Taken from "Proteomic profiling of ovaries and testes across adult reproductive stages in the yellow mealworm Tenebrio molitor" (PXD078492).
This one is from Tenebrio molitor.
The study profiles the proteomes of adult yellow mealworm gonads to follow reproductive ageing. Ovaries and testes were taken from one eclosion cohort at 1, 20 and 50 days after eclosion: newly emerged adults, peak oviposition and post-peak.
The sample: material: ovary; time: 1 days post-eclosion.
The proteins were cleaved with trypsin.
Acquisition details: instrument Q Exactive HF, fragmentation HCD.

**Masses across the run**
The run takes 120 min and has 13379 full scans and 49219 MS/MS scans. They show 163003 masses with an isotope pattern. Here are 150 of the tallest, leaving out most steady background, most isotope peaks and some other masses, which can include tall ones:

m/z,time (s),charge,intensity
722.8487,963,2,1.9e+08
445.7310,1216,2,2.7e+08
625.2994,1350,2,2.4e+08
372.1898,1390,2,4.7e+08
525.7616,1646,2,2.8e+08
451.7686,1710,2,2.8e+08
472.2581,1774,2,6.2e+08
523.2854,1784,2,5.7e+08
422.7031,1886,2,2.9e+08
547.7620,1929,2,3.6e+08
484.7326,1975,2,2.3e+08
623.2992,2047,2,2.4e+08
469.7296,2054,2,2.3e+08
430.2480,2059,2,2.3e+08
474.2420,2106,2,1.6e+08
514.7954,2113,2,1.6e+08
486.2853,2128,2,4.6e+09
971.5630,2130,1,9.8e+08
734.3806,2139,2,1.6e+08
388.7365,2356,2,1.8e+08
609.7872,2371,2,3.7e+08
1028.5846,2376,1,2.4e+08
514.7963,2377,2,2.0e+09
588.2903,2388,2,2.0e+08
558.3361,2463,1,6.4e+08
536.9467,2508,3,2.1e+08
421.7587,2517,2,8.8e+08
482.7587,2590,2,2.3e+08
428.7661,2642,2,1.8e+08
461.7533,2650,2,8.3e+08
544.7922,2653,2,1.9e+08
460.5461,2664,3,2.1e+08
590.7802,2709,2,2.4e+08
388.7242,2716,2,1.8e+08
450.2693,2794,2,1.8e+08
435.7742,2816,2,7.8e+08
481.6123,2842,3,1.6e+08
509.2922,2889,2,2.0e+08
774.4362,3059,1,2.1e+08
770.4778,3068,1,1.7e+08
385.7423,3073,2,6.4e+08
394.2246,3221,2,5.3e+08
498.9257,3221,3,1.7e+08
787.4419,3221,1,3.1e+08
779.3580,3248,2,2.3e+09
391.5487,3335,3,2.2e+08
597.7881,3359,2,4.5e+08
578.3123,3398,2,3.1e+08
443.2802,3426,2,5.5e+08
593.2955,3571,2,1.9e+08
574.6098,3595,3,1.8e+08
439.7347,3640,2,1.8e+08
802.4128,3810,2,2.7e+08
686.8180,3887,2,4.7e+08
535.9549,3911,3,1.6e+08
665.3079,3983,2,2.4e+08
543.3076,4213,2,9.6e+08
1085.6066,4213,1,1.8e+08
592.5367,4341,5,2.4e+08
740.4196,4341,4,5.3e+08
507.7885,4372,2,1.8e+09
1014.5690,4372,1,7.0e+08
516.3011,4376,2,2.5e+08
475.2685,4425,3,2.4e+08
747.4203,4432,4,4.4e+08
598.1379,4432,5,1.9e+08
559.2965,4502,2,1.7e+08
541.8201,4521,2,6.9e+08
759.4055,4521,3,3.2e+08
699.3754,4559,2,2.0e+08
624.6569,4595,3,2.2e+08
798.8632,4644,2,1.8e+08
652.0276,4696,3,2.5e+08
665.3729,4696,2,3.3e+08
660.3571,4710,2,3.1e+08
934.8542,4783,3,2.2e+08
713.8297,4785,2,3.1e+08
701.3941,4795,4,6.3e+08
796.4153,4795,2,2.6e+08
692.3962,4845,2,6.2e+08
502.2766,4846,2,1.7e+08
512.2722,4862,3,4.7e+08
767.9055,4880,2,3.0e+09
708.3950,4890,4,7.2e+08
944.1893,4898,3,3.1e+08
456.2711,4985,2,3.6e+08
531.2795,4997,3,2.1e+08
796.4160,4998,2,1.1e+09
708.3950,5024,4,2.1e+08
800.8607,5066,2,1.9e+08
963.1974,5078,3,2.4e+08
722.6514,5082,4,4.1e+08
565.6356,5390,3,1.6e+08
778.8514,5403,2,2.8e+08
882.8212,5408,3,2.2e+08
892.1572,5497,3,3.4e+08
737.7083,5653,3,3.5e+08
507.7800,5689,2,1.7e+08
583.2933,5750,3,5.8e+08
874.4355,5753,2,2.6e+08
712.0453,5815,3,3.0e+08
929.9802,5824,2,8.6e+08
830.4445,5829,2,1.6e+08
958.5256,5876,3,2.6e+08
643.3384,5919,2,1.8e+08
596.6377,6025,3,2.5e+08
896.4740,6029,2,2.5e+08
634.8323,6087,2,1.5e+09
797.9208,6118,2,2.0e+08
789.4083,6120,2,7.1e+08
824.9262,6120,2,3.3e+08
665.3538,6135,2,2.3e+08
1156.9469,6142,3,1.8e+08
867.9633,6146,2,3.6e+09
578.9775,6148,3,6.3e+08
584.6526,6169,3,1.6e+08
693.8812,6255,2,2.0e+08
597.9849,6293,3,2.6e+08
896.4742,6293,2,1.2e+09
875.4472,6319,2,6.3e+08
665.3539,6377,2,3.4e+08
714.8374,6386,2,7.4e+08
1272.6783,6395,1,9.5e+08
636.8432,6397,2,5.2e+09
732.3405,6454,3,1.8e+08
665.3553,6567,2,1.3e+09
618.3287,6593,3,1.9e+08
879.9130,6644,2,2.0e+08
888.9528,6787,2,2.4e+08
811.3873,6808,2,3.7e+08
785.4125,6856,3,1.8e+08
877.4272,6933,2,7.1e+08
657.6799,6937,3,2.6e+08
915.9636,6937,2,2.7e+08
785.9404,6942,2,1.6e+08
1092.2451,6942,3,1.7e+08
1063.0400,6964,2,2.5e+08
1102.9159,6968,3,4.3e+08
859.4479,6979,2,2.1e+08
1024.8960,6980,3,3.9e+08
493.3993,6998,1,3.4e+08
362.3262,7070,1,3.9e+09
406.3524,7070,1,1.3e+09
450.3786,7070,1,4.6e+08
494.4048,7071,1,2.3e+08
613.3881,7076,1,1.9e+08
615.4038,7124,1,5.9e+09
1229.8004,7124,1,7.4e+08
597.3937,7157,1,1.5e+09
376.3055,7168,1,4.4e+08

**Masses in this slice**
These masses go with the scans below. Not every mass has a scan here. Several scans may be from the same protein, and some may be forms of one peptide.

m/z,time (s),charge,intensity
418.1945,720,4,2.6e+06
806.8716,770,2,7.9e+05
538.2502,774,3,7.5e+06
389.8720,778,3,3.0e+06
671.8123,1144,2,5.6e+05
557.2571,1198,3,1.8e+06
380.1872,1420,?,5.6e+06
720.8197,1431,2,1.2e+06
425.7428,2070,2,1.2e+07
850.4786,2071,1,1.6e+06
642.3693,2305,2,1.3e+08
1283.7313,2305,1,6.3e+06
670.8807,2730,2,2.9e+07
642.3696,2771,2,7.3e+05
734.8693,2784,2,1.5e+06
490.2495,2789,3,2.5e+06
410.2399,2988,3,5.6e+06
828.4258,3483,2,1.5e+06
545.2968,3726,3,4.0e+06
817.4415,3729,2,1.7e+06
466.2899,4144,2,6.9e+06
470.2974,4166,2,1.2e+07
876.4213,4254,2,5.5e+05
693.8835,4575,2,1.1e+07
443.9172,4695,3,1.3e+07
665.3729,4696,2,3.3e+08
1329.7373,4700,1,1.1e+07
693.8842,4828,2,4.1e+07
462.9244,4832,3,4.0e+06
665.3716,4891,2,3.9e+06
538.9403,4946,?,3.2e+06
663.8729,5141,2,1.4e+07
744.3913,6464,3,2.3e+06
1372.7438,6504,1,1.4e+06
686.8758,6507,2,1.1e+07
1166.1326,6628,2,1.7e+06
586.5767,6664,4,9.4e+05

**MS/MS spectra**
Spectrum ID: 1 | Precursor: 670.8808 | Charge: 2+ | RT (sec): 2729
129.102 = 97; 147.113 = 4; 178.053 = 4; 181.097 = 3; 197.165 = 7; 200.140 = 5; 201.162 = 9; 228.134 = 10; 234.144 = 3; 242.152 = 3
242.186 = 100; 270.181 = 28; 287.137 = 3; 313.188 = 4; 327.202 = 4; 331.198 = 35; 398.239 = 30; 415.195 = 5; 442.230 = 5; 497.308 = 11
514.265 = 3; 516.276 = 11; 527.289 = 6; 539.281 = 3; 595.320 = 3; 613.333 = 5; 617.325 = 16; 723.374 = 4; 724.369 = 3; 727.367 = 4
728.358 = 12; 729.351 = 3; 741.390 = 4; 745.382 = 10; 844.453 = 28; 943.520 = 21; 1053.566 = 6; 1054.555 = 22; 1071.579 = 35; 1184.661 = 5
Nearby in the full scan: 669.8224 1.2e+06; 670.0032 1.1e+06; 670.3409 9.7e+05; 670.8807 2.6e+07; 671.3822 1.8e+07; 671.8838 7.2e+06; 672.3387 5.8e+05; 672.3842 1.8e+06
Best candidate: [Carbamidomethyl]-VIQVVQTGQPSK
Confidence: likely, 65%
Source protein: SHSP domain-containing protein (GEV33_012672, A0A8J6H942), if the peptide is right
Matched peaks: 129.102 a(1) | 147.113 y(1) | 200.140 internal QV-CO | 228.134 internal QV | 234.144 y(2) | 242.186 a(2) | 270.181 b(2) | 287.137 internal QTG | 313.188 y(3)-H2O | 327.202 internal QVV | 331.198 y(3) | 398.239 b(3) | 415.195 internal QTGQ | 442.230 y(4)-NH3 | 497.308 b(4) | 516.276 y(5) | 527.289 y(10)-H2O^2 | 617.325 y(6) | 727.367 y(7)-H2O | 728.358 y(7)-NH3 | 745.382 y(7) | 844.453 y(8) | 943.520 y(9) | 1053.566 y(10)-H2O | 1054.555 y(10)-NH3 | 1071.579 y(10) | 1184.661 y(11)

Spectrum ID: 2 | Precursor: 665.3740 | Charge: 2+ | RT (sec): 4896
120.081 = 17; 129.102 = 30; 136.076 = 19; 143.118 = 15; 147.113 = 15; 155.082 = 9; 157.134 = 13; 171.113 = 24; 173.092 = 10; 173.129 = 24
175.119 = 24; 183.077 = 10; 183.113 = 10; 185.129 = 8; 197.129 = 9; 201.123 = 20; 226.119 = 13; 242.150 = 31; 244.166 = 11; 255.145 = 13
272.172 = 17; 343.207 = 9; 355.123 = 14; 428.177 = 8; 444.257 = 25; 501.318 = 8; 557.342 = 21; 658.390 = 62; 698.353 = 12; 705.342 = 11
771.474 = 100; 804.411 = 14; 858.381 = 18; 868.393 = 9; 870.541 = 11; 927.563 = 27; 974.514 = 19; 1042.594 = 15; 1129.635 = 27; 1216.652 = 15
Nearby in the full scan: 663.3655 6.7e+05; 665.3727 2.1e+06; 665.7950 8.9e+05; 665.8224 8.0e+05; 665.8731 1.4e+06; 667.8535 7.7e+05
Best candidate: LSSDGVLTITAPR
Confidence: confident, 99%
Source protein: SHSP domain-containing protein (GEV33_012672, A0A8J6H942)
Matched peaks: 155.082 internal TA-H2O | 173.092 internal TA | 173.129 a(2) | 175.119 y(1) | 183.113 b(2)-H2O | 201.123 b(2) | 255.145 y(2)-NH3 | 272.172 y(2) | 343.207 y(3) | 444.257 y(4) | 557.342 y(5) | 658.390 y(6) | 771.474 y(7) | 870.541 y(8) | 927.563 y(9) | 1042.594 y(10) | 1216.652 y(12)

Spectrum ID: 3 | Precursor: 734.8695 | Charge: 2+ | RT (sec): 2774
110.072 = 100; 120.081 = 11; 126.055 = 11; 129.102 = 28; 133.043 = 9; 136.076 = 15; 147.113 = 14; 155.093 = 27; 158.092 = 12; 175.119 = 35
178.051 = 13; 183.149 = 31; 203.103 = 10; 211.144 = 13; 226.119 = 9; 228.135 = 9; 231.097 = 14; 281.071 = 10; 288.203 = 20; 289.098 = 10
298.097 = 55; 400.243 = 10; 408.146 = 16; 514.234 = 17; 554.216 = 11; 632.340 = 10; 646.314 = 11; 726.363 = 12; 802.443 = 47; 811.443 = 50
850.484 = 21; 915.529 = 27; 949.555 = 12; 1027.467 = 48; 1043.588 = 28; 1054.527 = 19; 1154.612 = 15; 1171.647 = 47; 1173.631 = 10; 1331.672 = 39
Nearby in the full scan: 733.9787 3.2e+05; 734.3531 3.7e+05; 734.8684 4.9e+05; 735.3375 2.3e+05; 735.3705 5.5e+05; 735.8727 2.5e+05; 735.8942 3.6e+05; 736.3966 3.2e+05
Best candidate: HC[Carbamidomethyl]QQLGLNTELR
Confidence: confident, 99%
Source protein: PurE domain-containing protein (GEV33_012270, A0A8J6L964)
Matched peaks: 110.072 imm H | 133.043 imm C(cam) | 158.092 y(1)-NH3 | 175.119 y(1) | 203.103 internal TE-CO | 228.135 internal LN | 231.097 internal TE | 288.203 y(2) | 289.098 internal C[Carbamidomethyl]Q | 298.097 b(2) | 408.146 b(3)-H2O | 554.216 b(4) | 632.340 y(5) | 726.363 precursor-NH3^2 | 802.443 y(7) | 915.529 y(8) | 1043.588 y(9) | 1154.612 y(10)-NH3 | 1171.647 y(10) | 1331.672 y(11)

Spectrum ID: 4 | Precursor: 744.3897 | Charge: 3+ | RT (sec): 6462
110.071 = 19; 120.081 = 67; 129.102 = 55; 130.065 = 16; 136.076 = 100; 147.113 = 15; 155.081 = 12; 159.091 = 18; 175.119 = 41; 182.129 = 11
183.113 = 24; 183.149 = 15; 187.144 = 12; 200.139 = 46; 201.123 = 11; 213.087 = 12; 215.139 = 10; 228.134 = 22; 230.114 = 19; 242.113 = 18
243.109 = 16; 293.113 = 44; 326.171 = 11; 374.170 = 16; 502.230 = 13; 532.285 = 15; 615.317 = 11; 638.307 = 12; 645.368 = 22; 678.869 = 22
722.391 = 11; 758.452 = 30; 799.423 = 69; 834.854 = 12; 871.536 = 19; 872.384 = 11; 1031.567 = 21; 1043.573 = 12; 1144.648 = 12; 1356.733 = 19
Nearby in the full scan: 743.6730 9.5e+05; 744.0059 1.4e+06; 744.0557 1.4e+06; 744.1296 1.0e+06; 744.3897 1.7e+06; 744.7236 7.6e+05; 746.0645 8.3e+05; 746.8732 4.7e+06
Best candidate: QVYELPGSPDLC[Carbamidomethyl]ILLNKDR selected as M+1
Confidence: confident, 99%
Source protein: PurE domain-containing protein (GEV33_012270, A0A8J6L964)
Matched peaks: 136.076 imm Y | 155.081 internal PG | 175.119 y(1) | 200.139 a(2) | 213.087 internal PD | 228.134 b(2) | 242.113 internal PGS | 293.113 internal YE | 326.171 internal PDL | 374.170 b(3)-NH3 | 502.230 b(4)-H2O | 532.285 y(4) | 615.317 b(5)-H2O | 645.368 y(5) | 678.869 y(11)^2 | 722.391 y(12)^2 | 758.452 y(6) | 799.423 y(14)^2 | 871.536 y(7) | 1031.567 y(8) | 1144.648 y(9) | 1356.733 y(11)

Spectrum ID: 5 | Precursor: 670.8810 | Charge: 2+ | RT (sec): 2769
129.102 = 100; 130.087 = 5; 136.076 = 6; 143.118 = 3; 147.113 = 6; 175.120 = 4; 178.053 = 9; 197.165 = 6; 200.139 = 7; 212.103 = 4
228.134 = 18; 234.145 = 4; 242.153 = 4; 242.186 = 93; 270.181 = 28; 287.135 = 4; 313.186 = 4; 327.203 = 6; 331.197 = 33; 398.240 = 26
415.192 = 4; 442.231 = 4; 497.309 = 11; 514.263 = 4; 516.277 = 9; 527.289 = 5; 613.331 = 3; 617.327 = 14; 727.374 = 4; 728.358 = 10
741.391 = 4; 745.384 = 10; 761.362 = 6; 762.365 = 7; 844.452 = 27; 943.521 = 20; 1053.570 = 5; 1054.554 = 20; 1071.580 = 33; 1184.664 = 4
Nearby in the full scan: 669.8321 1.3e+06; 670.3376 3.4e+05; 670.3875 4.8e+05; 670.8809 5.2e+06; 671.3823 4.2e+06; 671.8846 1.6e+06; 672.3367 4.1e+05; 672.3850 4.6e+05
Best candidate: [Carbamidomethyl]-VIQVVQTGQPSK
Confidence: likely, 80%
Source protein: SHSP domain-containing protein (GEV33_012672, A0A8J6H942), if the peptide is right
Matched peaks: 129.102 a(1) | 130.087 y(1)-NH3 | 147.113 y(1) | 200.139 internal QV-CO | 228.134 internal QV | 234.145 y(2) | 242.186 a(2) | 270.181 b(2) | 287.135 internal QTG | 313.186 y(3)-H2O | 327.203 internal QVV | 331.197 y(3) | 398.240 b(3) | 415.192 internal QTGQ | 442.231 y(4)-NH3 | 497.309 b(4) | 516.277 y(5) | 527.289 y(10)-H2O^2 | 617.327 y(6) | 727.374 y(7)-H2O | 728.358 y(7)-NH3 | 745.384 y(7) | 844.452 y(8) | 943.521 y(9) | 1053.570 y(10)-H2O | 1054.554 y(10)-NH3 | 1071.580 y(10) | 1184.664 y(11)

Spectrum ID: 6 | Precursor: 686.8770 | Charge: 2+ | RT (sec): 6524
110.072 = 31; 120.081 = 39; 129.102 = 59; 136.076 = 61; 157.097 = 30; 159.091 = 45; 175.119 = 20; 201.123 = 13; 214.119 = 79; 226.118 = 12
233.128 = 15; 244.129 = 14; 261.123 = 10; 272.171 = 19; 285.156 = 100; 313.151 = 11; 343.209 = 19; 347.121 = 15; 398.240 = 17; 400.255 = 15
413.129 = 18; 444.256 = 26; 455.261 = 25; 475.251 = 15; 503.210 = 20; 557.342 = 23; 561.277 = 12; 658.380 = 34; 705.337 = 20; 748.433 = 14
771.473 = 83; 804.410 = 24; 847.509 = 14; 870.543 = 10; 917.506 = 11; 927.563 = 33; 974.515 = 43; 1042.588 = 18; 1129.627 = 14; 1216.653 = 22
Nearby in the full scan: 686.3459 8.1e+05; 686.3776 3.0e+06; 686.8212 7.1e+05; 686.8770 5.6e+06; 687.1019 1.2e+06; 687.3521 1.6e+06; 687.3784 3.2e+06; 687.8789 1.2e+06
Compared with scan 2, the neutral mass is about 43.01 Da heavier. Recurring here: that scan's y(3), y(4), y(5), y(7), y(8), y(9), y(10) and y(12). Shifted by that mass: that scan's b(2) to 244.129.
Best candidate: [Carbamyl]-LSSDGVLTITAPR
Confidence: probable, 85%
Source protein: SHSP domain-containing protein (GEV33_012672, A0A8J6H942)
Matched peaks: 129.102 a(1) | 157.097 b(1) | 175.119 y(1) | 226.118 b(2)-H2O | 244.129 b(2) | 272.171 y(2) | 313.151 b(3)-H2O | 343.209 y(3) | 347.121 internal SSDG | 444.256 y(4) | 503.210 b(5) | 557.342 y(5) | 771.473 y(7) | 870.543 y(8) | 927.563 y(9) | 1042.588 y(10) | 1129.627 y(11) | 1216.653 y(12)

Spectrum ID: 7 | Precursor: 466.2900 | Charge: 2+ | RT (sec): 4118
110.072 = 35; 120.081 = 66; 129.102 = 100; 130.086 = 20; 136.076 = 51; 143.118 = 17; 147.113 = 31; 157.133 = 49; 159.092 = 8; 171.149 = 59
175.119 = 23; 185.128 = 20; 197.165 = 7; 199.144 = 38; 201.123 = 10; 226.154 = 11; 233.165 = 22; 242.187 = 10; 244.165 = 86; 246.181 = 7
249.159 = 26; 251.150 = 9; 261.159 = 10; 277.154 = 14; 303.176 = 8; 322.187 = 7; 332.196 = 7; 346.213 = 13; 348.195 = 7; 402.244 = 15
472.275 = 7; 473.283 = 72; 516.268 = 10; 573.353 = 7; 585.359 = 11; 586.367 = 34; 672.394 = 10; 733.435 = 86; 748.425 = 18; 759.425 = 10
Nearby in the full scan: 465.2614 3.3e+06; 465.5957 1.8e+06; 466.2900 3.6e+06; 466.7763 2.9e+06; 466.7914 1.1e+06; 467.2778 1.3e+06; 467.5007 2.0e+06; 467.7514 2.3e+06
Best candidate: VVFIAVAGR
Confidence: confident, 99%
Source protein: PurE domain-containing protein (GEV33_012270, A0A8J6L964)
Matched peaks: 120.081 imm F | 171.149 a(2) | 175.119 y(1) | 199.144 b(2) | 303.176 y(3) | 332.196 internal FIA | 346.213 b(3) | 402.244 y(4) | 473.283 y(5) | 586.367 y(6) | 733.435 y(7)

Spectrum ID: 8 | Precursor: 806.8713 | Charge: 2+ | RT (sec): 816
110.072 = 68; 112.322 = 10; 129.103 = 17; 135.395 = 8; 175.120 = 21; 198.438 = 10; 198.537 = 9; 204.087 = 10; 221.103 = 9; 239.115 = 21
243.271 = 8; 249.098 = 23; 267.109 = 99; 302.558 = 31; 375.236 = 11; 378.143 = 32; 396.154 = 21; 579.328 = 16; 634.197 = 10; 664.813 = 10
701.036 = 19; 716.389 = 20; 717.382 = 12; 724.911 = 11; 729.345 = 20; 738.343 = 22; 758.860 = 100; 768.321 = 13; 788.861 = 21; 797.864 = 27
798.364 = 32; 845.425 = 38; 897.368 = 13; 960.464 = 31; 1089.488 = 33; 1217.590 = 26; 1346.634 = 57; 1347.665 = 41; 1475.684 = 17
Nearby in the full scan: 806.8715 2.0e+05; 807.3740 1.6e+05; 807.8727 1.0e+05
Best candidate: HEEKEDEHGFISR
Confidence: confident, 99%
Source protein: SHSP domain-containing protein (GEV33_012672, A0A8J6H942)
Matched peaks: 110.072 imm H | 175.120 y(1) | 239.115 a(2) | 249.098 b(2)-H2O | 267.109 b(2) | 375.236 y(3) | 378.143 b(3)-H2O | 396.154 b(3) | 579.328 y(5) | 664.813 y(11)-H2O^2 | 716.389 y(6) | 729.345 y(12)-H2O^2 | 738.343 y(12)^2 | 768.321 b(6) | 797.864 precursor-H2O^2 | 798.364 precursor-NH3^2 | 845.425 y(7) | 897.368 b(7) | 960.464 y(8) | 1089.488 y(9) | 1217.590 y(10) | 1346.634 y(11) | 1475.684 y(12)

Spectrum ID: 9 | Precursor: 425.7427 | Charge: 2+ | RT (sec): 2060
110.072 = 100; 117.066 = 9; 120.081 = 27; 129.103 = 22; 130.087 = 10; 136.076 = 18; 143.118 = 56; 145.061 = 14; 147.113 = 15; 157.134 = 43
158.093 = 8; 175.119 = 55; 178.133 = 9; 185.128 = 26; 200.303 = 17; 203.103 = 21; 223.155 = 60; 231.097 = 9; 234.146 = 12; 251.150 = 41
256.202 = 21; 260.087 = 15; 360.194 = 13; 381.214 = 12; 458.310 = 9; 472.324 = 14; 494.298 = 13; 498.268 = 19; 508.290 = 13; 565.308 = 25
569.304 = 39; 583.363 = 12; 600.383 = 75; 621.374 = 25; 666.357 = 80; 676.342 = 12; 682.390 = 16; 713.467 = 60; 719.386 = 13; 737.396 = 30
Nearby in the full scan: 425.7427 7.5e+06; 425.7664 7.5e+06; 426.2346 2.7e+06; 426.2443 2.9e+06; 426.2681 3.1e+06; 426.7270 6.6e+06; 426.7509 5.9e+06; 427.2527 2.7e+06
Best candidate: LATGSFVR
Confidence: confident, 99%
Source protein: PurE domain-containing protein (GEV33_012270, A0A8J6L964)
Matched peaks: 120.081 imm F | 157.134 a(2) | 158.093 y(1)-NH3 | 175.119 y(1) | 185.128 b(2) | 360.194 y(7)-H2O^2 | 508.290 y(4) | 565.308 y(5) | 666.357 y(6) | 719.386 y(7)-H2O | 737.396 y(7)

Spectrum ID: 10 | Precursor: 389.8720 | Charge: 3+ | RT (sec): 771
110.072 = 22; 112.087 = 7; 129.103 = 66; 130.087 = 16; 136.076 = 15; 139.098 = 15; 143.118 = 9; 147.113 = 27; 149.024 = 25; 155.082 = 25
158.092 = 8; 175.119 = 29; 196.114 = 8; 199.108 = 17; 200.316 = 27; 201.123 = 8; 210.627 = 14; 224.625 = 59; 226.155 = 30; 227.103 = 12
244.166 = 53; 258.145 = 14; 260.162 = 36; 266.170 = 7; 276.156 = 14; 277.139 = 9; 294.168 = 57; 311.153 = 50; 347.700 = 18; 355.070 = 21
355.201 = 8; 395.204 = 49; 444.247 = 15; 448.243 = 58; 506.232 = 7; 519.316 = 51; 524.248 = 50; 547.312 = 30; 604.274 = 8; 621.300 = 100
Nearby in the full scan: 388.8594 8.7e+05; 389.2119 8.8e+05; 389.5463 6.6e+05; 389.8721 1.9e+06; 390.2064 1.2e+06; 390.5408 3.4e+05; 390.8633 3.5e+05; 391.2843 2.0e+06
Best candidate: RHPGVPEGYR
Confidence: confident, 99%
Source protein: PurE domain-containing protein (GEV33_012270, A0A8J6L964)
Matched peaks: 110.072 imm H | 112.087 imm R-NH3 | 136.076 imm Y | 155.082 internal PG | 158.092 y(1)-NH3 | 175.119 y(1) | 196.114 b(3)^2 | 199.108 internal PE-CO | 224.625 b(4)^2 | 227.103 internal PE | 266.170 a(2) | 276.156 b(2)-H2O | 277.139 b(2)-NH3 | 294.168 b(2) | 311.153 y(5)^2 | 395.204 y(3) | 448.243 b(4) | 506.232 y(4)-H2O | 519.316 a(5) | 524.248 y(4) | 547.312 b(5) | 604.274 y(5)-NH3 | 621.300 y(5)

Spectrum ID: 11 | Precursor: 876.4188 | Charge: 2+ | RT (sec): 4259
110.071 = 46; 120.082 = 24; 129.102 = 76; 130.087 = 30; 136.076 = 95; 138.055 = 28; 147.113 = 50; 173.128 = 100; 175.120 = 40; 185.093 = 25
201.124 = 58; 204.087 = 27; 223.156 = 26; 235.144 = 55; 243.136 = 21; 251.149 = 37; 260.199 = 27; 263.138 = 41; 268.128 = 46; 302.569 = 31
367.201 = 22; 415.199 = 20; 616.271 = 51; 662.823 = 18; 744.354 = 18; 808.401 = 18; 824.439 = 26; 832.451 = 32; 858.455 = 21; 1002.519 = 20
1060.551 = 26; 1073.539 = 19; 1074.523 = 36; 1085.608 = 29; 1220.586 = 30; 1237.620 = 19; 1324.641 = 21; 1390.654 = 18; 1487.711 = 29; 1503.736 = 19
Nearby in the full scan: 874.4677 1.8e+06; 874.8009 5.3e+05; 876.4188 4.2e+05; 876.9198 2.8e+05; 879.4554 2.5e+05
Best candidate: unknown

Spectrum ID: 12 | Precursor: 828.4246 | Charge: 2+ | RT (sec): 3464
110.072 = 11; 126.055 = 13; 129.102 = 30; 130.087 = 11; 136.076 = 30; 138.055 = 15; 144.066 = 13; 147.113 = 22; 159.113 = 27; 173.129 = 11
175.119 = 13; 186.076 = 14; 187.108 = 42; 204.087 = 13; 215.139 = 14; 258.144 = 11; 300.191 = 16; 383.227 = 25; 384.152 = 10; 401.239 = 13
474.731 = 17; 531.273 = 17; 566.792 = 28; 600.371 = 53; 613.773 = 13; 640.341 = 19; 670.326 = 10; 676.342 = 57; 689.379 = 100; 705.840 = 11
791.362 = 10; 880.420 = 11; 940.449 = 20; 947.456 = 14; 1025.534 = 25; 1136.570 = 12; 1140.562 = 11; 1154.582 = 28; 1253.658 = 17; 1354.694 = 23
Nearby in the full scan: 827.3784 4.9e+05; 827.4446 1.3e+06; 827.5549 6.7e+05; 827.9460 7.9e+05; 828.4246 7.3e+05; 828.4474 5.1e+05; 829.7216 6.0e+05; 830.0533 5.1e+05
Best candidate: not identified
Some peaks fit a peptide that may have been co-isolated: SVITVEGNTLHEVQK, charge 2, m/z 827.44; its peaks: 147.113 y(1) | 187.108 b(2) | 300.191 b(3) | 401.239 b(4) | 640.341 y(5) | 1025.534 y(9) | 1154.582 y(10) | 1354.694 y(12)

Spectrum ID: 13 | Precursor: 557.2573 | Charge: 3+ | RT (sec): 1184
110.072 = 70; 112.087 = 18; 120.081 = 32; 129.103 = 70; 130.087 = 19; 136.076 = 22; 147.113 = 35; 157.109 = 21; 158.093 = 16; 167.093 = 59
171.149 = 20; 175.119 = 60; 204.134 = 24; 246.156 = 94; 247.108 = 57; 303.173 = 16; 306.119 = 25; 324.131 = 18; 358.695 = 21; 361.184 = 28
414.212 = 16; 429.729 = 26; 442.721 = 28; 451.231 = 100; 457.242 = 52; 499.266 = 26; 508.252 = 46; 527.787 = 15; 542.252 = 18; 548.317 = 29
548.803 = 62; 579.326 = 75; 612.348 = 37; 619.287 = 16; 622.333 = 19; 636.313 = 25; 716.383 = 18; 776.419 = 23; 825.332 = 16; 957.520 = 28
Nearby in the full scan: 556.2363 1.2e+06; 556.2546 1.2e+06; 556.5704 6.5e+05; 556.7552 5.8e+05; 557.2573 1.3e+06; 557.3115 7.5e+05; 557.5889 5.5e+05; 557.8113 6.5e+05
Best candidate: [Carbamidomethyl]-HEEKEDEHGFISR
Confidence: unlikely, 25%
Alternative assignments: H[Carbamidomethyl]EEKEDEHGFISR [unlikely, 10%]; HE[Carbamidomethyl]EKEDEHGFISR [unlikely, 5%]
Too few site-determining ions to place the modification firmly.
Source protein: SHSP domain-containing protein (GEV33_012672, A0A8J6H942), if the peptide is right
Matched peaks (best match): 110.072 imm H | 112.087 imm R-NH3 | 120.081 imm F | 157.109 y(1)-H2O | 158.093 y(1)-NH3 | 167.093 a(1) | 175.119 y(1) | 306.119 b(2)-H2O | 324.131 b(2) | 358.695 y(6)^2 | 414.212 y(7)-H2O^2 | 579.326 y(5) | 716.383 y(6) | 825.332 b(6)

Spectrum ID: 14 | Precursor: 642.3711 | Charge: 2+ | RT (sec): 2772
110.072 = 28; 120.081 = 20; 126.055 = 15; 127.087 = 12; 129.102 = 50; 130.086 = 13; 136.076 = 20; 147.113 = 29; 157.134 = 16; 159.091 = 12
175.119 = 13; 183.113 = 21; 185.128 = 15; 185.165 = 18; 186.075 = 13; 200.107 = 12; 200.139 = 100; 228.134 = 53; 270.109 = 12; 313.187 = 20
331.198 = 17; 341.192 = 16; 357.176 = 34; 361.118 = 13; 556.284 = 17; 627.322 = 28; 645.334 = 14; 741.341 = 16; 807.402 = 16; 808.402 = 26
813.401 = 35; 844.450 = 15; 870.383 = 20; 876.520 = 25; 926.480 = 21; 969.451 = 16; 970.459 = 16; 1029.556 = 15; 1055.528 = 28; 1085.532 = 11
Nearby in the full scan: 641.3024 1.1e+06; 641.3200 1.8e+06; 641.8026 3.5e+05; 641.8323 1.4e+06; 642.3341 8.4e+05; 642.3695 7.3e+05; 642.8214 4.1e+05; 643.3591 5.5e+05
Best candidate: VIQVVQTGQPSK
Confidence: probable, 90%
Source protein: SHSP domain-containing protein (GEV33_012672, A0A8J6H942)
Matched peaks: 129.102 y(1)-H2O | 130.086 y(1)-NH3 | 147.113 y(1) | 185.165 a(2) | 313.187 y(3)-H2O | 331.198 y(3) | 844.450 y(8) | 926.480 y(9)-NH3

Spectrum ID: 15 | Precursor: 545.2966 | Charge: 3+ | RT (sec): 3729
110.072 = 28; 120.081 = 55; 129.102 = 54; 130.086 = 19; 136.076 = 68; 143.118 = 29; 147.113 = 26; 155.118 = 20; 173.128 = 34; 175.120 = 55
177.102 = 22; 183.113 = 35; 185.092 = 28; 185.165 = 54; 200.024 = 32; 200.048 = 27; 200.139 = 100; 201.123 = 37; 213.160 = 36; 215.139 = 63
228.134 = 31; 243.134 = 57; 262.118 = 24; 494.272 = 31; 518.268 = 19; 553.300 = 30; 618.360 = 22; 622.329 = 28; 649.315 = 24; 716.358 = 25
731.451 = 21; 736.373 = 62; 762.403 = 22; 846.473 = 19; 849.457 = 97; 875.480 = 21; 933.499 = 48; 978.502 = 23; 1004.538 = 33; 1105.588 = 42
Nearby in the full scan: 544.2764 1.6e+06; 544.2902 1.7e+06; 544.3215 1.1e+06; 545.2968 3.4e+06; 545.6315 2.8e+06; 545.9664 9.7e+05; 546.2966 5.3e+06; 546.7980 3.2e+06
Best candidate: NLTTVTASDLDTVKR
Confidence: confident, 99%
Source protein: PurE domain-containing protein (GEV33_012270, A0A8J6L964)
Matched peaks: 175.120 y(1) | 200.139 a(2) | 228.134 b(2) | 553.300 y(10)^2 | 618.360 y(5) | 731.451 y(6) | 846.473 y(7) | 933.499 y(8) | 1004.538 y(9) | 1105.588 y(10)
Likely co-fragmented peptide: LELNQATFR, charge 2, m/z 546.30; its peaks: 243.134 b(2) | 494.272 y(4) | 622.329 y(5) | 736.373 y(6) | 849.457 y(7) | 978.502 y(8)

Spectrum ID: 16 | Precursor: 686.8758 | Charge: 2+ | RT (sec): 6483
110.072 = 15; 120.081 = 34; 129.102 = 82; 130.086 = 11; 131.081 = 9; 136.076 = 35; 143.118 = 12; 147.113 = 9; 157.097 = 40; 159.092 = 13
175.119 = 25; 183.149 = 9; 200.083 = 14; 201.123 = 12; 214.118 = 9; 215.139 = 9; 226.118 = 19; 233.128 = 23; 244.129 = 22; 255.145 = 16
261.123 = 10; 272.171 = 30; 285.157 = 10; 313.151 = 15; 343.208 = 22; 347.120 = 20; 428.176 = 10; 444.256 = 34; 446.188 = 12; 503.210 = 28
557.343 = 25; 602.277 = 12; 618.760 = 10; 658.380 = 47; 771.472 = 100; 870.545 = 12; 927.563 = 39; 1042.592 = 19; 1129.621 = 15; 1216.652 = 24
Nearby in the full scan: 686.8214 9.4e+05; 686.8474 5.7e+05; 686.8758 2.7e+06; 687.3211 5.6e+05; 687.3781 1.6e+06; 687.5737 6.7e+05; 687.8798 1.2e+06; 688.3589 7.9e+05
The same precursor as scan 6. Shared peaks include that scan's y(4), y(5), y(7), y(8), y(9), y(10), y(11) and y(12).
Best candidate: [Carbamyl]-LSSDGVLTITAPR
Confidence: probable, 90%
Source protein: SHSP domain-containing protein (GEV33_012672, A0A8J6H942)
Matched peaks: 129.102 a(1) | 157.097 b(1) | 175.119 y(1) | 215.139 internal LT | 226.118 b(2)-H2O | 244.129 b(2) | 255.145 y(2)-NH3 | 272.171 y(2) | 313.151 b(3)-H2O | 343.208 y(3) | 347.120 internal SSDG | 428.176 b(4)-H2O | 444.256 y(4) | 446.188 b(4) | 503.210 b(5) | 557.343 y(5) | 602.277 b(6) | 771.472 y(7) | 870.545 y(8) | 927.563 y(9) | 1042.592 y(10) | 1129.621 y(11) | 1216.652 y(12)

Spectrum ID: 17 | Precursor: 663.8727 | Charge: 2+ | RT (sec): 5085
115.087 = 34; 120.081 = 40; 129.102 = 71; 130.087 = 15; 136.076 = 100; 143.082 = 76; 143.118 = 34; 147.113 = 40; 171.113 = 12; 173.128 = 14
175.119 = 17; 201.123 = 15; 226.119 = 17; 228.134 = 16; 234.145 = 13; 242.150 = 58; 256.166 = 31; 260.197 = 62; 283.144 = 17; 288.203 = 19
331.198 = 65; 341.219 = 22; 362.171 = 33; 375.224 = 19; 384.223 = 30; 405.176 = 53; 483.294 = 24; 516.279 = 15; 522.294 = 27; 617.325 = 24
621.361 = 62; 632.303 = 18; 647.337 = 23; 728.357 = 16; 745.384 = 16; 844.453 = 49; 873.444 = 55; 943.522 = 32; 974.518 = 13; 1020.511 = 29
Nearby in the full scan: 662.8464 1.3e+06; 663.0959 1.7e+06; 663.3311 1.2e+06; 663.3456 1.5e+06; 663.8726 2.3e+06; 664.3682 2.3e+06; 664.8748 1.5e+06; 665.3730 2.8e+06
Against scan 14, this peptide measures about 43.00 Da heavier. Recurring here: that scan's y(1), y(3) and y(8).
Best candidate: [Carbamyl]-VIQVVQTGQPSK
Confidence: probable, 90%
Source protein: SHSP domain-containing protein (GEV33_012672, A0A8J6H942)
Matched peaks: 115.087 a(1) | 129.102 y(1)-H2O | 130.087 y(1)-NH3 | 143.082 b(1) | 147.113 y(1) | 234.145 y(2) | 256.166 b(2) | 331.198 y(3) | 341.219 internal IQV | 384.223 b(3) | 483.294 b(4) | 516.279 y(5) | 617.325 y(6) | 728.357 y(7)-NH3 | 745.384 y(7) | 844.453 y(8) | 943.522 y(9)

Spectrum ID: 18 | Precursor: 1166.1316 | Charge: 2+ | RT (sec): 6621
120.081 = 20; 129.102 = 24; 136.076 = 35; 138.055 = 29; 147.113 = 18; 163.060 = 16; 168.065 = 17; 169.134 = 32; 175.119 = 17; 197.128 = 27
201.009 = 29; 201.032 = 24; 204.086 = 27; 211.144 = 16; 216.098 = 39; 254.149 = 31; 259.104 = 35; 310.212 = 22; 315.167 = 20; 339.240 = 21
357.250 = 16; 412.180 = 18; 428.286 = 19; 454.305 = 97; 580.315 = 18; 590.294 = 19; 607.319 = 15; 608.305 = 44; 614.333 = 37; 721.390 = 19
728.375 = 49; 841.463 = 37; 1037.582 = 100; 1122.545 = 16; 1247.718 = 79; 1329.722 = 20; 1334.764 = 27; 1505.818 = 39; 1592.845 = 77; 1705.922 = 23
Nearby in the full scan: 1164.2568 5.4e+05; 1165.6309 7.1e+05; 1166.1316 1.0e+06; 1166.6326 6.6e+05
Best candidate: SNGLGPVISGNSPLPVINC[Carbamidomethyl]PPLK selected as M+1
Confidence: confident, 99%
Source protein: PurE domain-containing protein (GEV33_012270, A0A8J6L964)
Matched peaks: 129.102 y(1)-H2O | 147.113 y(1) | 169.134 internal PV-CO | 197.128 internal PV | 211.144 internal PL | 254.149 internal GPV | 259.104 b(3) | 310.212 internal PVI | 339.240 y(3)-H2O | 357.250 y(3) | 412.180 b(5)-NH3 | 454.305 y(4) | 607.319 b(7)-H2O | 608.305 b(7)-NH3 | 614.333 y(5) | 721.390 b(8)-NH3 | 728.375 y(6) | 841.463 y(7) | 1037.582 y(9) | 1247.718 y(11) | 1334.764 y(12) | 1505.818 y(14) | 1592.845 y(15) | 1705.922 y(16)

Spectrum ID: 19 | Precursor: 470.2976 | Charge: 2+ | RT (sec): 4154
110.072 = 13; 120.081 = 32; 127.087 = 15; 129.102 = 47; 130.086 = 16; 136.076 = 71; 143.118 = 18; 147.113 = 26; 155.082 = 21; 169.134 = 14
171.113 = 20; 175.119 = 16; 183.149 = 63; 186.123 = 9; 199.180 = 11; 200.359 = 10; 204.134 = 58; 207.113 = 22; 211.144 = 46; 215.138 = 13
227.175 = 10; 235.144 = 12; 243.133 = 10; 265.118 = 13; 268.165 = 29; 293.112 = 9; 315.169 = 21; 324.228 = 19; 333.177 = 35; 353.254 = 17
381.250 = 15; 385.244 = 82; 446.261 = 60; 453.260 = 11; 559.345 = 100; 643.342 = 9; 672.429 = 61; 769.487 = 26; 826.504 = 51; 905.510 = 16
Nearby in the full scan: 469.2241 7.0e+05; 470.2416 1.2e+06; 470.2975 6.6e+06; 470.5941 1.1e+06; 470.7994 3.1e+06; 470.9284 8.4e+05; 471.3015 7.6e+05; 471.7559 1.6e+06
Best candidate: LGPLIIEGK
Confidence: confident, 99%
Source protein: PurE domain-containing protein (GEV33_012270, A0A8J6L964)
Matched peaks: 127.087 internal GP-CO | 129.102 y(1)-H2O | 130.086 y(1)-NH3 | 143.118 a(2) | 147.113 y(1) | 155.082 internal GP | 171.113 b(2) | 183.149 internal PL-CO | 186.123 y(2)-H2O | 199.180 internal LI-CO | 204.134 y(2) | 211.144 internal PL | 215.138 internal IE-CO | 227.175 internal LI | 243.133 internal IE | 268.165 b(3) | 315.169 y(3)-H2O | 324.228 internal PLI | 333.177 y(3) | 353.254 a(4) | 381.250 b(4) | 385.244 y(7)^2 | 446.261 y(4) | 559.345 y(5) | 672.429 y(6) | 769.487 y(7) | 826.504 y(8)

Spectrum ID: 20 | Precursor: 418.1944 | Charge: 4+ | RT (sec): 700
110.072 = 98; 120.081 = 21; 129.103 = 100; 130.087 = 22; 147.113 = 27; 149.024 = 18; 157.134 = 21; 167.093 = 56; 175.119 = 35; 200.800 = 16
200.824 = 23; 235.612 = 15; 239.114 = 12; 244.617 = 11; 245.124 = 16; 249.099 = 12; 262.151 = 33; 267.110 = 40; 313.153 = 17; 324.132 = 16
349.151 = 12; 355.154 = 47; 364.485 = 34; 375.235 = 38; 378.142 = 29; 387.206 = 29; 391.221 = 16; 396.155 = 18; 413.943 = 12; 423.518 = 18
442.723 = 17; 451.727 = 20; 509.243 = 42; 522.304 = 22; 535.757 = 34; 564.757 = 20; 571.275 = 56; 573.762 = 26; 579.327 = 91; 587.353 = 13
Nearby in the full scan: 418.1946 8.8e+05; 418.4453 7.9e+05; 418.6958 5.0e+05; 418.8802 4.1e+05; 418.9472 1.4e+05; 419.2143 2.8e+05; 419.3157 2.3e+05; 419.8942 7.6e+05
Compared with scan 8, the neutral mass is about 57.02 Da heavier. Recurring here: scan 8's b(2), b(3), y(1), y(3) and y(5).
Best candidate: HEEKEDEH[Carbamidomethyl]GFISR
Confidence: probable, 85%
Source protein: SHSP domain-containing protein (GEV33_012672, A0A8J6H942)
Matched peaks: 110.072 imm H | 120.081 imm F | 175.119 y(1) | 239.114 a(2) | 245.124 y(2)-NH3 | 249.099 b(2)-H2O | 262.151 y(2) | 267.110 b(2) | 324.132 internal EH[Carbamidomethyl] | 364.485 b(8)^3 | 375.235 y(3) | 378.142 b(3)-H2O | 387.206 y(6)^2 | 396.155 b(3) | 413.943 precursor-NH3^4 | 442.723 y(7)-H2O^2 | 451.727 y(7)^2 | 509.243 y(8)^2 | 522.304 y(4) | 564.757 y(9)-H2O^2 | 573.762 y(9)^2 | 579.327 y(5)

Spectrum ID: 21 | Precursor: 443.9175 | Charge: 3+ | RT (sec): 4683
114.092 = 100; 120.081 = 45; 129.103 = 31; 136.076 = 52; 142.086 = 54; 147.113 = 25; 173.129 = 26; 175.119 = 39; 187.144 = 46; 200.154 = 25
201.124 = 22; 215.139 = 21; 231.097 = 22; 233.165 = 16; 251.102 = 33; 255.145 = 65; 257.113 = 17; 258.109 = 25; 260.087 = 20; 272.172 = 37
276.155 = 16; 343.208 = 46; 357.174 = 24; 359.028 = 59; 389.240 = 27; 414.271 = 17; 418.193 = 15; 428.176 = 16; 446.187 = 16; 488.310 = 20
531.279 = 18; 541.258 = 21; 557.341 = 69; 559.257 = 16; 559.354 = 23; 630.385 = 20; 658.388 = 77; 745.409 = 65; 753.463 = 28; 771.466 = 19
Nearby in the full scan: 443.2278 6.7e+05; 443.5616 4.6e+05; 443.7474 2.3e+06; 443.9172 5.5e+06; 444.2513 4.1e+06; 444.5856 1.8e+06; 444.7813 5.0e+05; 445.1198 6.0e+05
Same neutral mass as scan 2, in a different charge state, but 4 min earlier. Recurring here: scan 2's b(2), y(1), y(2), y(3), y(5), y(6) and y(7).
Best candidate: LSSDGVLTITAPR
Confidence: confident, 99%
Source protein: SHSP domain-containing protein (GEV33_012672, A0A8J6H942)
Matched peaks: 173.129 a(2) | 175.119 y(1) | 201.124 b(2) | 255.145 y(2)-NH3 | 260.087 internal SDG | 272.172 y(2) | 343.208 y(3) | 541.258 b(6)-H2O | 557.341 y(5) | 658.388 y(6) | 753.463 y(7)-H2O | 771.466 y(7)

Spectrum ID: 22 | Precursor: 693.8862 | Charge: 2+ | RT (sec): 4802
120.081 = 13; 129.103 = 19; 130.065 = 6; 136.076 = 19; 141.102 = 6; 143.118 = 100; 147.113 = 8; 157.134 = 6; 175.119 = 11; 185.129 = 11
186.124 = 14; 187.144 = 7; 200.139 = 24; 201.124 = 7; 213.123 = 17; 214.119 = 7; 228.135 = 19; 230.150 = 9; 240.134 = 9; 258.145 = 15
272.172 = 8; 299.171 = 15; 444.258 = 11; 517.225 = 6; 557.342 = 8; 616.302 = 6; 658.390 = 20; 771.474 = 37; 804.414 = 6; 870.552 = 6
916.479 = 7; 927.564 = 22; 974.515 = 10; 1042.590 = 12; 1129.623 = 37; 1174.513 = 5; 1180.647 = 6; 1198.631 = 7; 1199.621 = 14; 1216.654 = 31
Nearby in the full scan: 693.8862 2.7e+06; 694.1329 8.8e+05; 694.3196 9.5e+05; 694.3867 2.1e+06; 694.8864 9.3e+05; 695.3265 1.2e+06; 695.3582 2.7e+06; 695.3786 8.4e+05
Compared with scan 2, this peptide measures about 57.02 Da heavier. The peaks in common include scan 2's y(2), y(4), y(5), y(6), y(7), y(9), y(10) and y(12). Shifted by that mass: scan 2's b(2) to 258.145.
Best candidate: [Carbamidomethyl]-LSSDGVLTITAPR
Confidence: likely, 80%
Source protein: SHSP domain-containing protein (GEV33_012672, A0A8J6H942), if the peptide is right
Matched peaks: 143.118 a(1) | 175.119 y(1) | 230.150 a(2) | 240.134 b(2)-H2O | 258.145 b(2) | 272.172 y(2) | 444.258 y(4) | 517.225 b(5) | 557.342 y(5) | 658.390 y(6) | 771.474 y(7) | 927.564 y(9) | 1042.590 y(10) | 1129.623 y(11) | 1199.621 y(12)-NH3 | 1216.654 y(12)

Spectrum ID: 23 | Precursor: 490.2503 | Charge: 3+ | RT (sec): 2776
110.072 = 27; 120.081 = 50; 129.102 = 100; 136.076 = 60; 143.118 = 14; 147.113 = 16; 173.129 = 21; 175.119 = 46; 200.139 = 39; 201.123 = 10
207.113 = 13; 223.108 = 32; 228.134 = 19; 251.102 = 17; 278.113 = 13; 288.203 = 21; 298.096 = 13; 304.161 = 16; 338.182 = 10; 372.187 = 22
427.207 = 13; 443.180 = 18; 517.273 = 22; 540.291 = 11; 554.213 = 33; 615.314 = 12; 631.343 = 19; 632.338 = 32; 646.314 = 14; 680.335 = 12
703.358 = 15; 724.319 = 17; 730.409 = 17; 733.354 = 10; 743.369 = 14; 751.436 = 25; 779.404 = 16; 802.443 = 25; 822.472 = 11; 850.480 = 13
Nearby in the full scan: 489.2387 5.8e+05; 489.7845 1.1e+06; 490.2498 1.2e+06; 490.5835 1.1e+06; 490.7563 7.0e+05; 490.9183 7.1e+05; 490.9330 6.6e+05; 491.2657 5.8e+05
Same neutral mass as scan 3, in a different charge state and at about the same time. Recurring here: scan 3's b(2), b(4), y(1), y(2), y(5) and y(7).
Best candidate: HC[Carbamidomethyl]QQLGLNTELR
Confidence: confident, 99%
Source protein: PurE domain-containing protein (GEV33_012270, A0A8J6L964)
Matched peaks: 110.072 imm H | 175.119 y(1) | 288.203 y(2) | 298.096 b(2) | 554.213 b(4) | 615.314 y(5)-NH3 | 632.338 y(5) | 724.319 b(6) | 802.443 y(7)

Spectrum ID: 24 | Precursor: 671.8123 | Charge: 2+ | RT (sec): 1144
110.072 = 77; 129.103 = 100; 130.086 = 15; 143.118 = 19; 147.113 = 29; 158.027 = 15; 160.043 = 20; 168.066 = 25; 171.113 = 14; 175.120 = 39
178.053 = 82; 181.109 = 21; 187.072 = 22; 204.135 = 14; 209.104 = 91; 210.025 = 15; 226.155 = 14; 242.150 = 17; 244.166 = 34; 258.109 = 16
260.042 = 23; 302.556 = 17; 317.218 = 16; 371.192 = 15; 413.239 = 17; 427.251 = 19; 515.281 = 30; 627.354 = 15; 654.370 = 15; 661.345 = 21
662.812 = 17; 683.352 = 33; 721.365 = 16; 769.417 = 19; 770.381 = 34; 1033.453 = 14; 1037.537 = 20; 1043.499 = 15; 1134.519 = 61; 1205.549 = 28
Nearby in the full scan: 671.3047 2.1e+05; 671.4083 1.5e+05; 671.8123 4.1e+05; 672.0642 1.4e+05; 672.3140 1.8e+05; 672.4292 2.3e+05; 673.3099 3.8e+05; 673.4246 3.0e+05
Best candidate: HATEQDC[Carbamidomethyl]LNVR
Confidence: confident, 99%
Source protein: hexokinase (GEV33_009634, A0A8J6L9I1)
Matched peaks: 110.072 imm H | 175.120 y(1) | 181.109 a(2) | 209.104 b(2) | 661.345 y(5) | 662.812 precursor-H2O^2 | 1033.453 y(8) | 1134.519 y(9) | 1205.549 y(10)

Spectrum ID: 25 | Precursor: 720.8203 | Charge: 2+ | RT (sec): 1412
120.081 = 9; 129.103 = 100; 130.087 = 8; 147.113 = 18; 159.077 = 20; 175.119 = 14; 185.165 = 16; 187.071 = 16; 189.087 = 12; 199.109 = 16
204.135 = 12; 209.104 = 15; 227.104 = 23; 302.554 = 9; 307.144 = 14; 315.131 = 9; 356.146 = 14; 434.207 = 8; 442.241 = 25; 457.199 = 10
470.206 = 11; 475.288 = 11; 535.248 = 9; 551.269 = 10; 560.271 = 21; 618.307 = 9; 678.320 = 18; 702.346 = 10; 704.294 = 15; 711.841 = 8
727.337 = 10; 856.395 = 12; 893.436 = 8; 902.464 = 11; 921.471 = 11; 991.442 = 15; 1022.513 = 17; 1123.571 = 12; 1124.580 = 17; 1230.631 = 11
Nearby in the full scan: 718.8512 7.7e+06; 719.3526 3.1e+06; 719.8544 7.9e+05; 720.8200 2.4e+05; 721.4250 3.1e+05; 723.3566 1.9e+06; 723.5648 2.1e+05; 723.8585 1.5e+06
Best candidate: no reliable match

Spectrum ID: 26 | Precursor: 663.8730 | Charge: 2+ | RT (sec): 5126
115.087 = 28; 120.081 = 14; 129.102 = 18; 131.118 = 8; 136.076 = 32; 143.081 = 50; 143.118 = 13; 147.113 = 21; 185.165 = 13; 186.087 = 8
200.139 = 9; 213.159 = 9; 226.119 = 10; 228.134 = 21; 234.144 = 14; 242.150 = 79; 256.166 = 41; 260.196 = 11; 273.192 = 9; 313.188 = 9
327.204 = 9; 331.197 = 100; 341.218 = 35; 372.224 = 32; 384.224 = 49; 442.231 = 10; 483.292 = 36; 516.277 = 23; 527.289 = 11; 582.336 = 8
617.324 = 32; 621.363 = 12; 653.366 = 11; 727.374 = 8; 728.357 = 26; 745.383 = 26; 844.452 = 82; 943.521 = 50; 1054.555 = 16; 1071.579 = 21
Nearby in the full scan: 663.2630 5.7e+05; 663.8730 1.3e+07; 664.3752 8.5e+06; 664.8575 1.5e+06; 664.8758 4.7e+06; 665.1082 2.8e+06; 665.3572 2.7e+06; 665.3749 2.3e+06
The same precursor as scan 17. Recurring here: that scan's y(1), y(2), y(3), y(5), y(6), y(7), y(8) and y(9).
Best candidate: [Carbamyl]-VIQVVQTGQPSK
Confidence: probable, 90%
Source protein: SHSP domain-containing protein (GEV33_012672, A0A8J6H942)
Matched peaks: 115.087 a(1) | 129.102 y(1)-H2O | 143.081 b(1) | 147.113 y(1) | 186.087 internal GQ | 200.139 internal QV-CO | 226.119 internal QP | 228.134 internal QV | 234.144 y(2) | 242.150 internal IQ | 256.166 b(2) | 313.188 y(3)-H2O | 327.204 internal QVV | 331.197 y(3) | 341.218 internal IQV | 384.224 b(3) | 442.231 y(4)-NH3 | 483.292 b(4) | 516.277 y(5) | 527.289 y(10)-H2O^2 | 617.324 y(6) | 727.374 y(7)-H2O | 728.357 y(7)-NH3 | 745.383 y(7) | 844.452 y(8) | 943.521 y(9) | 1054.555 y(10)-NH3 | 1071.579 y(10)

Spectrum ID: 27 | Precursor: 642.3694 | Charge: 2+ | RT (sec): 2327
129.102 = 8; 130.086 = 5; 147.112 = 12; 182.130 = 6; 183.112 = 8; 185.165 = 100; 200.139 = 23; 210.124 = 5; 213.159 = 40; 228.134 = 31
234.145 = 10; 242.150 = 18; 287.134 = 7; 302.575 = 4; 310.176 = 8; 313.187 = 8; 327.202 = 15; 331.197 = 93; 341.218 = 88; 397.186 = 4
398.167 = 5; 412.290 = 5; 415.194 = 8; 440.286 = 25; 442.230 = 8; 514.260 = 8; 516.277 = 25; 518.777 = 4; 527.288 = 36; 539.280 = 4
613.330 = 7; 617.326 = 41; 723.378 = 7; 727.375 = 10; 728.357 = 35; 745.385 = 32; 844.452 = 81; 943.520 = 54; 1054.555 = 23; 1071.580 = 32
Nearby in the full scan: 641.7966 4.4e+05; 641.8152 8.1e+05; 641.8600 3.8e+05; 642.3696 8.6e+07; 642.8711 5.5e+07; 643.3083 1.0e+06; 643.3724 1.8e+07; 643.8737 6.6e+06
The same precursor as scan 14, but 7 min earlier. Recurring here: that scan's y(1), y(3) and y(8).
Best candidate: VIQVVQTGQPSK
Confidence: confident, 99%
Source protein: SHSP domain-containing protein (GEV33_012672, A0A8J6H942)
Matched peaks: 129.102 y(1)-H2O | 130.086 y(1)-NH3 | 147.112 y(1) | 185.165 a(2) | 200.139 internal QV-CO | 213.159 b(2) | 228.134 internal QV | 234.145 y(2) | 242.150 internal IQ | 287.134 internal QTG | 313.187 y(3)-H2O | 327.202 internal QVV | 331.197 y(3) | 341.218 b(3) | 412.290 a(4) | 415.194 internal QTGQ | 440.286 b(4) | 442.230 y(4)-NH3 | 516.277 y(5) | 527.288 y(10)-H2O^2 | 617.326 y(6) | 727.375 y(7)-H2O | 728.357 y(7)-NH3 | 745.385 y(7) | 844.452 y(8) | 943.520 y(9) | 1054.555 y(10)-NH3 | 1071.580 y(10)

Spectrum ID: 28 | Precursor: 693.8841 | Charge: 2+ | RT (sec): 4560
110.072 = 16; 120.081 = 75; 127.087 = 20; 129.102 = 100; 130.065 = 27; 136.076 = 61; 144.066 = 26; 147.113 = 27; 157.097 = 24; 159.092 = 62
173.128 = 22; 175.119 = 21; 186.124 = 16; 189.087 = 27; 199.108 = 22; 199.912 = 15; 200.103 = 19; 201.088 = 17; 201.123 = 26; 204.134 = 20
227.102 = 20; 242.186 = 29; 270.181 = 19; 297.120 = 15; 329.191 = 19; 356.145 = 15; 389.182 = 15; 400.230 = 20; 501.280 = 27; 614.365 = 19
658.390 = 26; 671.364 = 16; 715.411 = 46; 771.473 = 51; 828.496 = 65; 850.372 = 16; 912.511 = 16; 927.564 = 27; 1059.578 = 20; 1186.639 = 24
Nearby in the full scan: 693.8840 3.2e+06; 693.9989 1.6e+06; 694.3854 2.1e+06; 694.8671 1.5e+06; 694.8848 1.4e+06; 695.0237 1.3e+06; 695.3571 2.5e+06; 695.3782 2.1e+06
Best candidate: unassigned

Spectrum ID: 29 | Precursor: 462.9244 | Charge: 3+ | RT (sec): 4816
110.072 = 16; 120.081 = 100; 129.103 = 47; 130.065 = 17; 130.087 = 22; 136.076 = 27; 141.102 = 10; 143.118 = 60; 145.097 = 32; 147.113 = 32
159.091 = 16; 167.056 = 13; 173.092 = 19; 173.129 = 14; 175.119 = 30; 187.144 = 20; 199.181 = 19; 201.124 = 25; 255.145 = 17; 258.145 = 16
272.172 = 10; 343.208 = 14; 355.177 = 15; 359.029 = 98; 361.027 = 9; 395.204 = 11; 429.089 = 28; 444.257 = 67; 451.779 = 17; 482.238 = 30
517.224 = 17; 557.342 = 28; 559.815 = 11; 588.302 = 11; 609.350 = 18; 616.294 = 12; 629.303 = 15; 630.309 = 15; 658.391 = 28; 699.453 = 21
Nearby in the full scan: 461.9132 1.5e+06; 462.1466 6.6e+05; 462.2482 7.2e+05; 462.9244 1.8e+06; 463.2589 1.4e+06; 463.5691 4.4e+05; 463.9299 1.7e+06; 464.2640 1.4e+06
Against scan 2, the neutral mass is about 57.02 Da heavier. Recurring here: that scan's y(1), y(2), y(3), y(4), y(5) and y(6). Shifted by that mass: scan 2's b(2) to 258.145.
Best candidate: [Carbamidomethyl]-LSSDGVLTITAPR
Confidence: possible, 60%
Alternative assignments: LSSD[Carbamidomethyl]GVLTITAPR [unlikely, 5%]
Too few site-determining ions to place the modification firmly.
Source protein: SHSP domain-containing protein (GEV33_012672, A0A8J6H942), if the peptide is right
Matched peaks (best match): 143.118 a(1) | 175.119 y(1) | 255.145 y(2)-NH3 | 258.145 b(2) | 272.172 y(2) | 343.208 y(3) | 444.257 y(4) | 517.224 b(5) | 557.342 y(5) | 588.302 a(6) | 616.294 b(6) | 658.391 y(6)

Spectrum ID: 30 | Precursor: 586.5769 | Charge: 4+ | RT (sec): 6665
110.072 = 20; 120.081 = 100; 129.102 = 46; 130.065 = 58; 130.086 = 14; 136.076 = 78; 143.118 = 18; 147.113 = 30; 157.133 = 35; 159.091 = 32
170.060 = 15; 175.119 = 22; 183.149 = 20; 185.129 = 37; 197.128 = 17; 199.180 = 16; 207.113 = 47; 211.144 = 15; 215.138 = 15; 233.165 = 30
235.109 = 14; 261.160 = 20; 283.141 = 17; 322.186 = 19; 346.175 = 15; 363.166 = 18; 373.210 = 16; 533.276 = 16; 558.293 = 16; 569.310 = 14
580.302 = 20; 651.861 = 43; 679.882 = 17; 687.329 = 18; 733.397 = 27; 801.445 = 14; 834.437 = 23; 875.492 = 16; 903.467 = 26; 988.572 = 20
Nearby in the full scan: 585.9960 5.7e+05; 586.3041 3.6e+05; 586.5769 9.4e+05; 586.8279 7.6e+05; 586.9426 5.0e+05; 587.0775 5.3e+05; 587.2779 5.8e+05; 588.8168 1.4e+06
Best candidate: not identified

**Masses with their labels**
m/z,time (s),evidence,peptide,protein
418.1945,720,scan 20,HEEKEDEH[Carbamidomethyl]GFISR,SHSP domain-containing protein (A0A8J6H942)
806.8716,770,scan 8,HEEKEDEHGFISR,SHSP domain-containing protein (A0A8J6H942)
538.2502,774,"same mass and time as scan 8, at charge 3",HEEKEDEHGFISR,SHSP domain-containing protein (A0A8J6H942)
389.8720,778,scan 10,RHPGVPEGYR,PurE domain-containing protein (A0A8J6L964)
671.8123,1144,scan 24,HATEQDC[Carbamidomethyl]LNVR,hexokinase (A0A8J6L9I1)
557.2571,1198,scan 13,[Carbamidomethyl]-HEEKEDEHGFISR (only a guess),"SHSP domain-containing protein (A0A8J6H942), if the peptide is right"
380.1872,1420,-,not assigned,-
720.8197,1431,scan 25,not assigned,-
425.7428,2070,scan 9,LATGSFVR,PurE domain-containing protein (A0A8J6L964)
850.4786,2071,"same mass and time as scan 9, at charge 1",LATGSFVR,PurE domain-containing protein (A0A8J6L964)
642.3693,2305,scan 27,VIQVVQTGQPSK,SHSP domain-containing protein (A0A8J6H942)
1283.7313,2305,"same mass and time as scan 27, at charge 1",VIQVVQTGQPSK,SHSP domain-containing protein (A0A8J6H942)
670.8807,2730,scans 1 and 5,[Carbamidomethyl]-VIQVVQTGQPSK (uncertain),"SHSP domain-containing protein (A0A8J6H942), if the peptide is right"
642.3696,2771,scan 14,VIQVVQTGQPSK,SHSP domain-containing protein (A0A8J6H942)
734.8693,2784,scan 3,HC[Carbamidomethyl]QQLGLNTELR,PurE domain-containing protein (A0A8J6L964)
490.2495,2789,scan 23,HC[Carbamidomethyl]QQLGLNTELR,PurE domain-containing protein (A0A8J6L964)
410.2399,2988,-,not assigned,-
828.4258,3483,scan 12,not assigned,-
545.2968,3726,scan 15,NLTTVTASDLDTVKR,PurE domain-containing protein (A0A8J6L964)
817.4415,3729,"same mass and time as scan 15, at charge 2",NLTTVTASDLDTVKR,PurE domain-containing protein (A0A8J6L964)
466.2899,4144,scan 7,VVFIAVAGR,PurE domain-containing protein (A0A8J6L964)
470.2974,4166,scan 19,LGPLIIEGK,PurE domain-containing protein (A0A8J6L964)
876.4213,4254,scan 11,not assigned,-
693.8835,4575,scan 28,not assigned,-
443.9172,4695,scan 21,LSSDGVLTITAPR,SHSP domain-containing protein (A0A8J6H942)
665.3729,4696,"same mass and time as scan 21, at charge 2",LSSDGVLTITAPR,SHSP domain-containing protein (A0A8J6H942)
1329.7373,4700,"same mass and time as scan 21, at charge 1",LSSDGVLTITAPR,SHSP domain-containing protein (A0A8J6H942)
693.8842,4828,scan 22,[Carbamidomethyl]-LSSDGVLTITAPR (uncertain),"SHSP domain-containing protein (A0A8J6H942), if the peptide is right"
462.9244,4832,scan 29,[Carbamidomethyl]-LSSDGVLTITAPR (uncertain),"SHSP domain-containing protein (A0A8J6H942), if the peptide is right"
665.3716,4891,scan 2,LSSDGVLTITAPR,SHSP domain-containing protein (A0A8J6H942)
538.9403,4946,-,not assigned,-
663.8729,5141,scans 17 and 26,[Carbamyl]-VIQVVQTGQPSK,SHSP domain-containing protein (A0A8J6H942)
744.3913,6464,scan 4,QVYELPGSPDLC[Carbamidomethyl]ILLNKDR selected as M+1,PurE domain-containing protein (A0A8J6L964)
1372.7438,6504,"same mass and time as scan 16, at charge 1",[Carbamyl]-LSSDGVLTITAPR,SHSP domain-containing protein (A0A8J6H942)
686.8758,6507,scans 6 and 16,[Carbamyl]-LSSDGVLTITAPR,SHSP domain-containing protein (A0A8J6H942)
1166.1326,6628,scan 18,SNGLGPVISGNSPLPVINC[Carbamidomethyl]PPLK selected as M+1,PurE domain-containing protein (A0A8J6L964)
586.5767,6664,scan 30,not assigned,-

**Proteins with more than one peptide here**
- Scans 2, 6, 8, 14, 16, 17, 20, 21, 26 and 27: 3 peptides of SHSP domain-containing protein (GEV33_012672, A0A8J6H942). These scans cover residues 104-116, 137-149 and 159-170 of its 185 residues. Scans 1, 5, 13, 22 and 29 may belong here too.
- Scans 3, 4, 7, 9, 10, 15, 18, 19 and 23: 8 peptides of PurE domain-containing protein (GEV33_012270, A0A8J6L964). These scans cover residues 109-117, 120-138, 203-220, 332-346, 385-396 and 421-452 of its 1037 residues.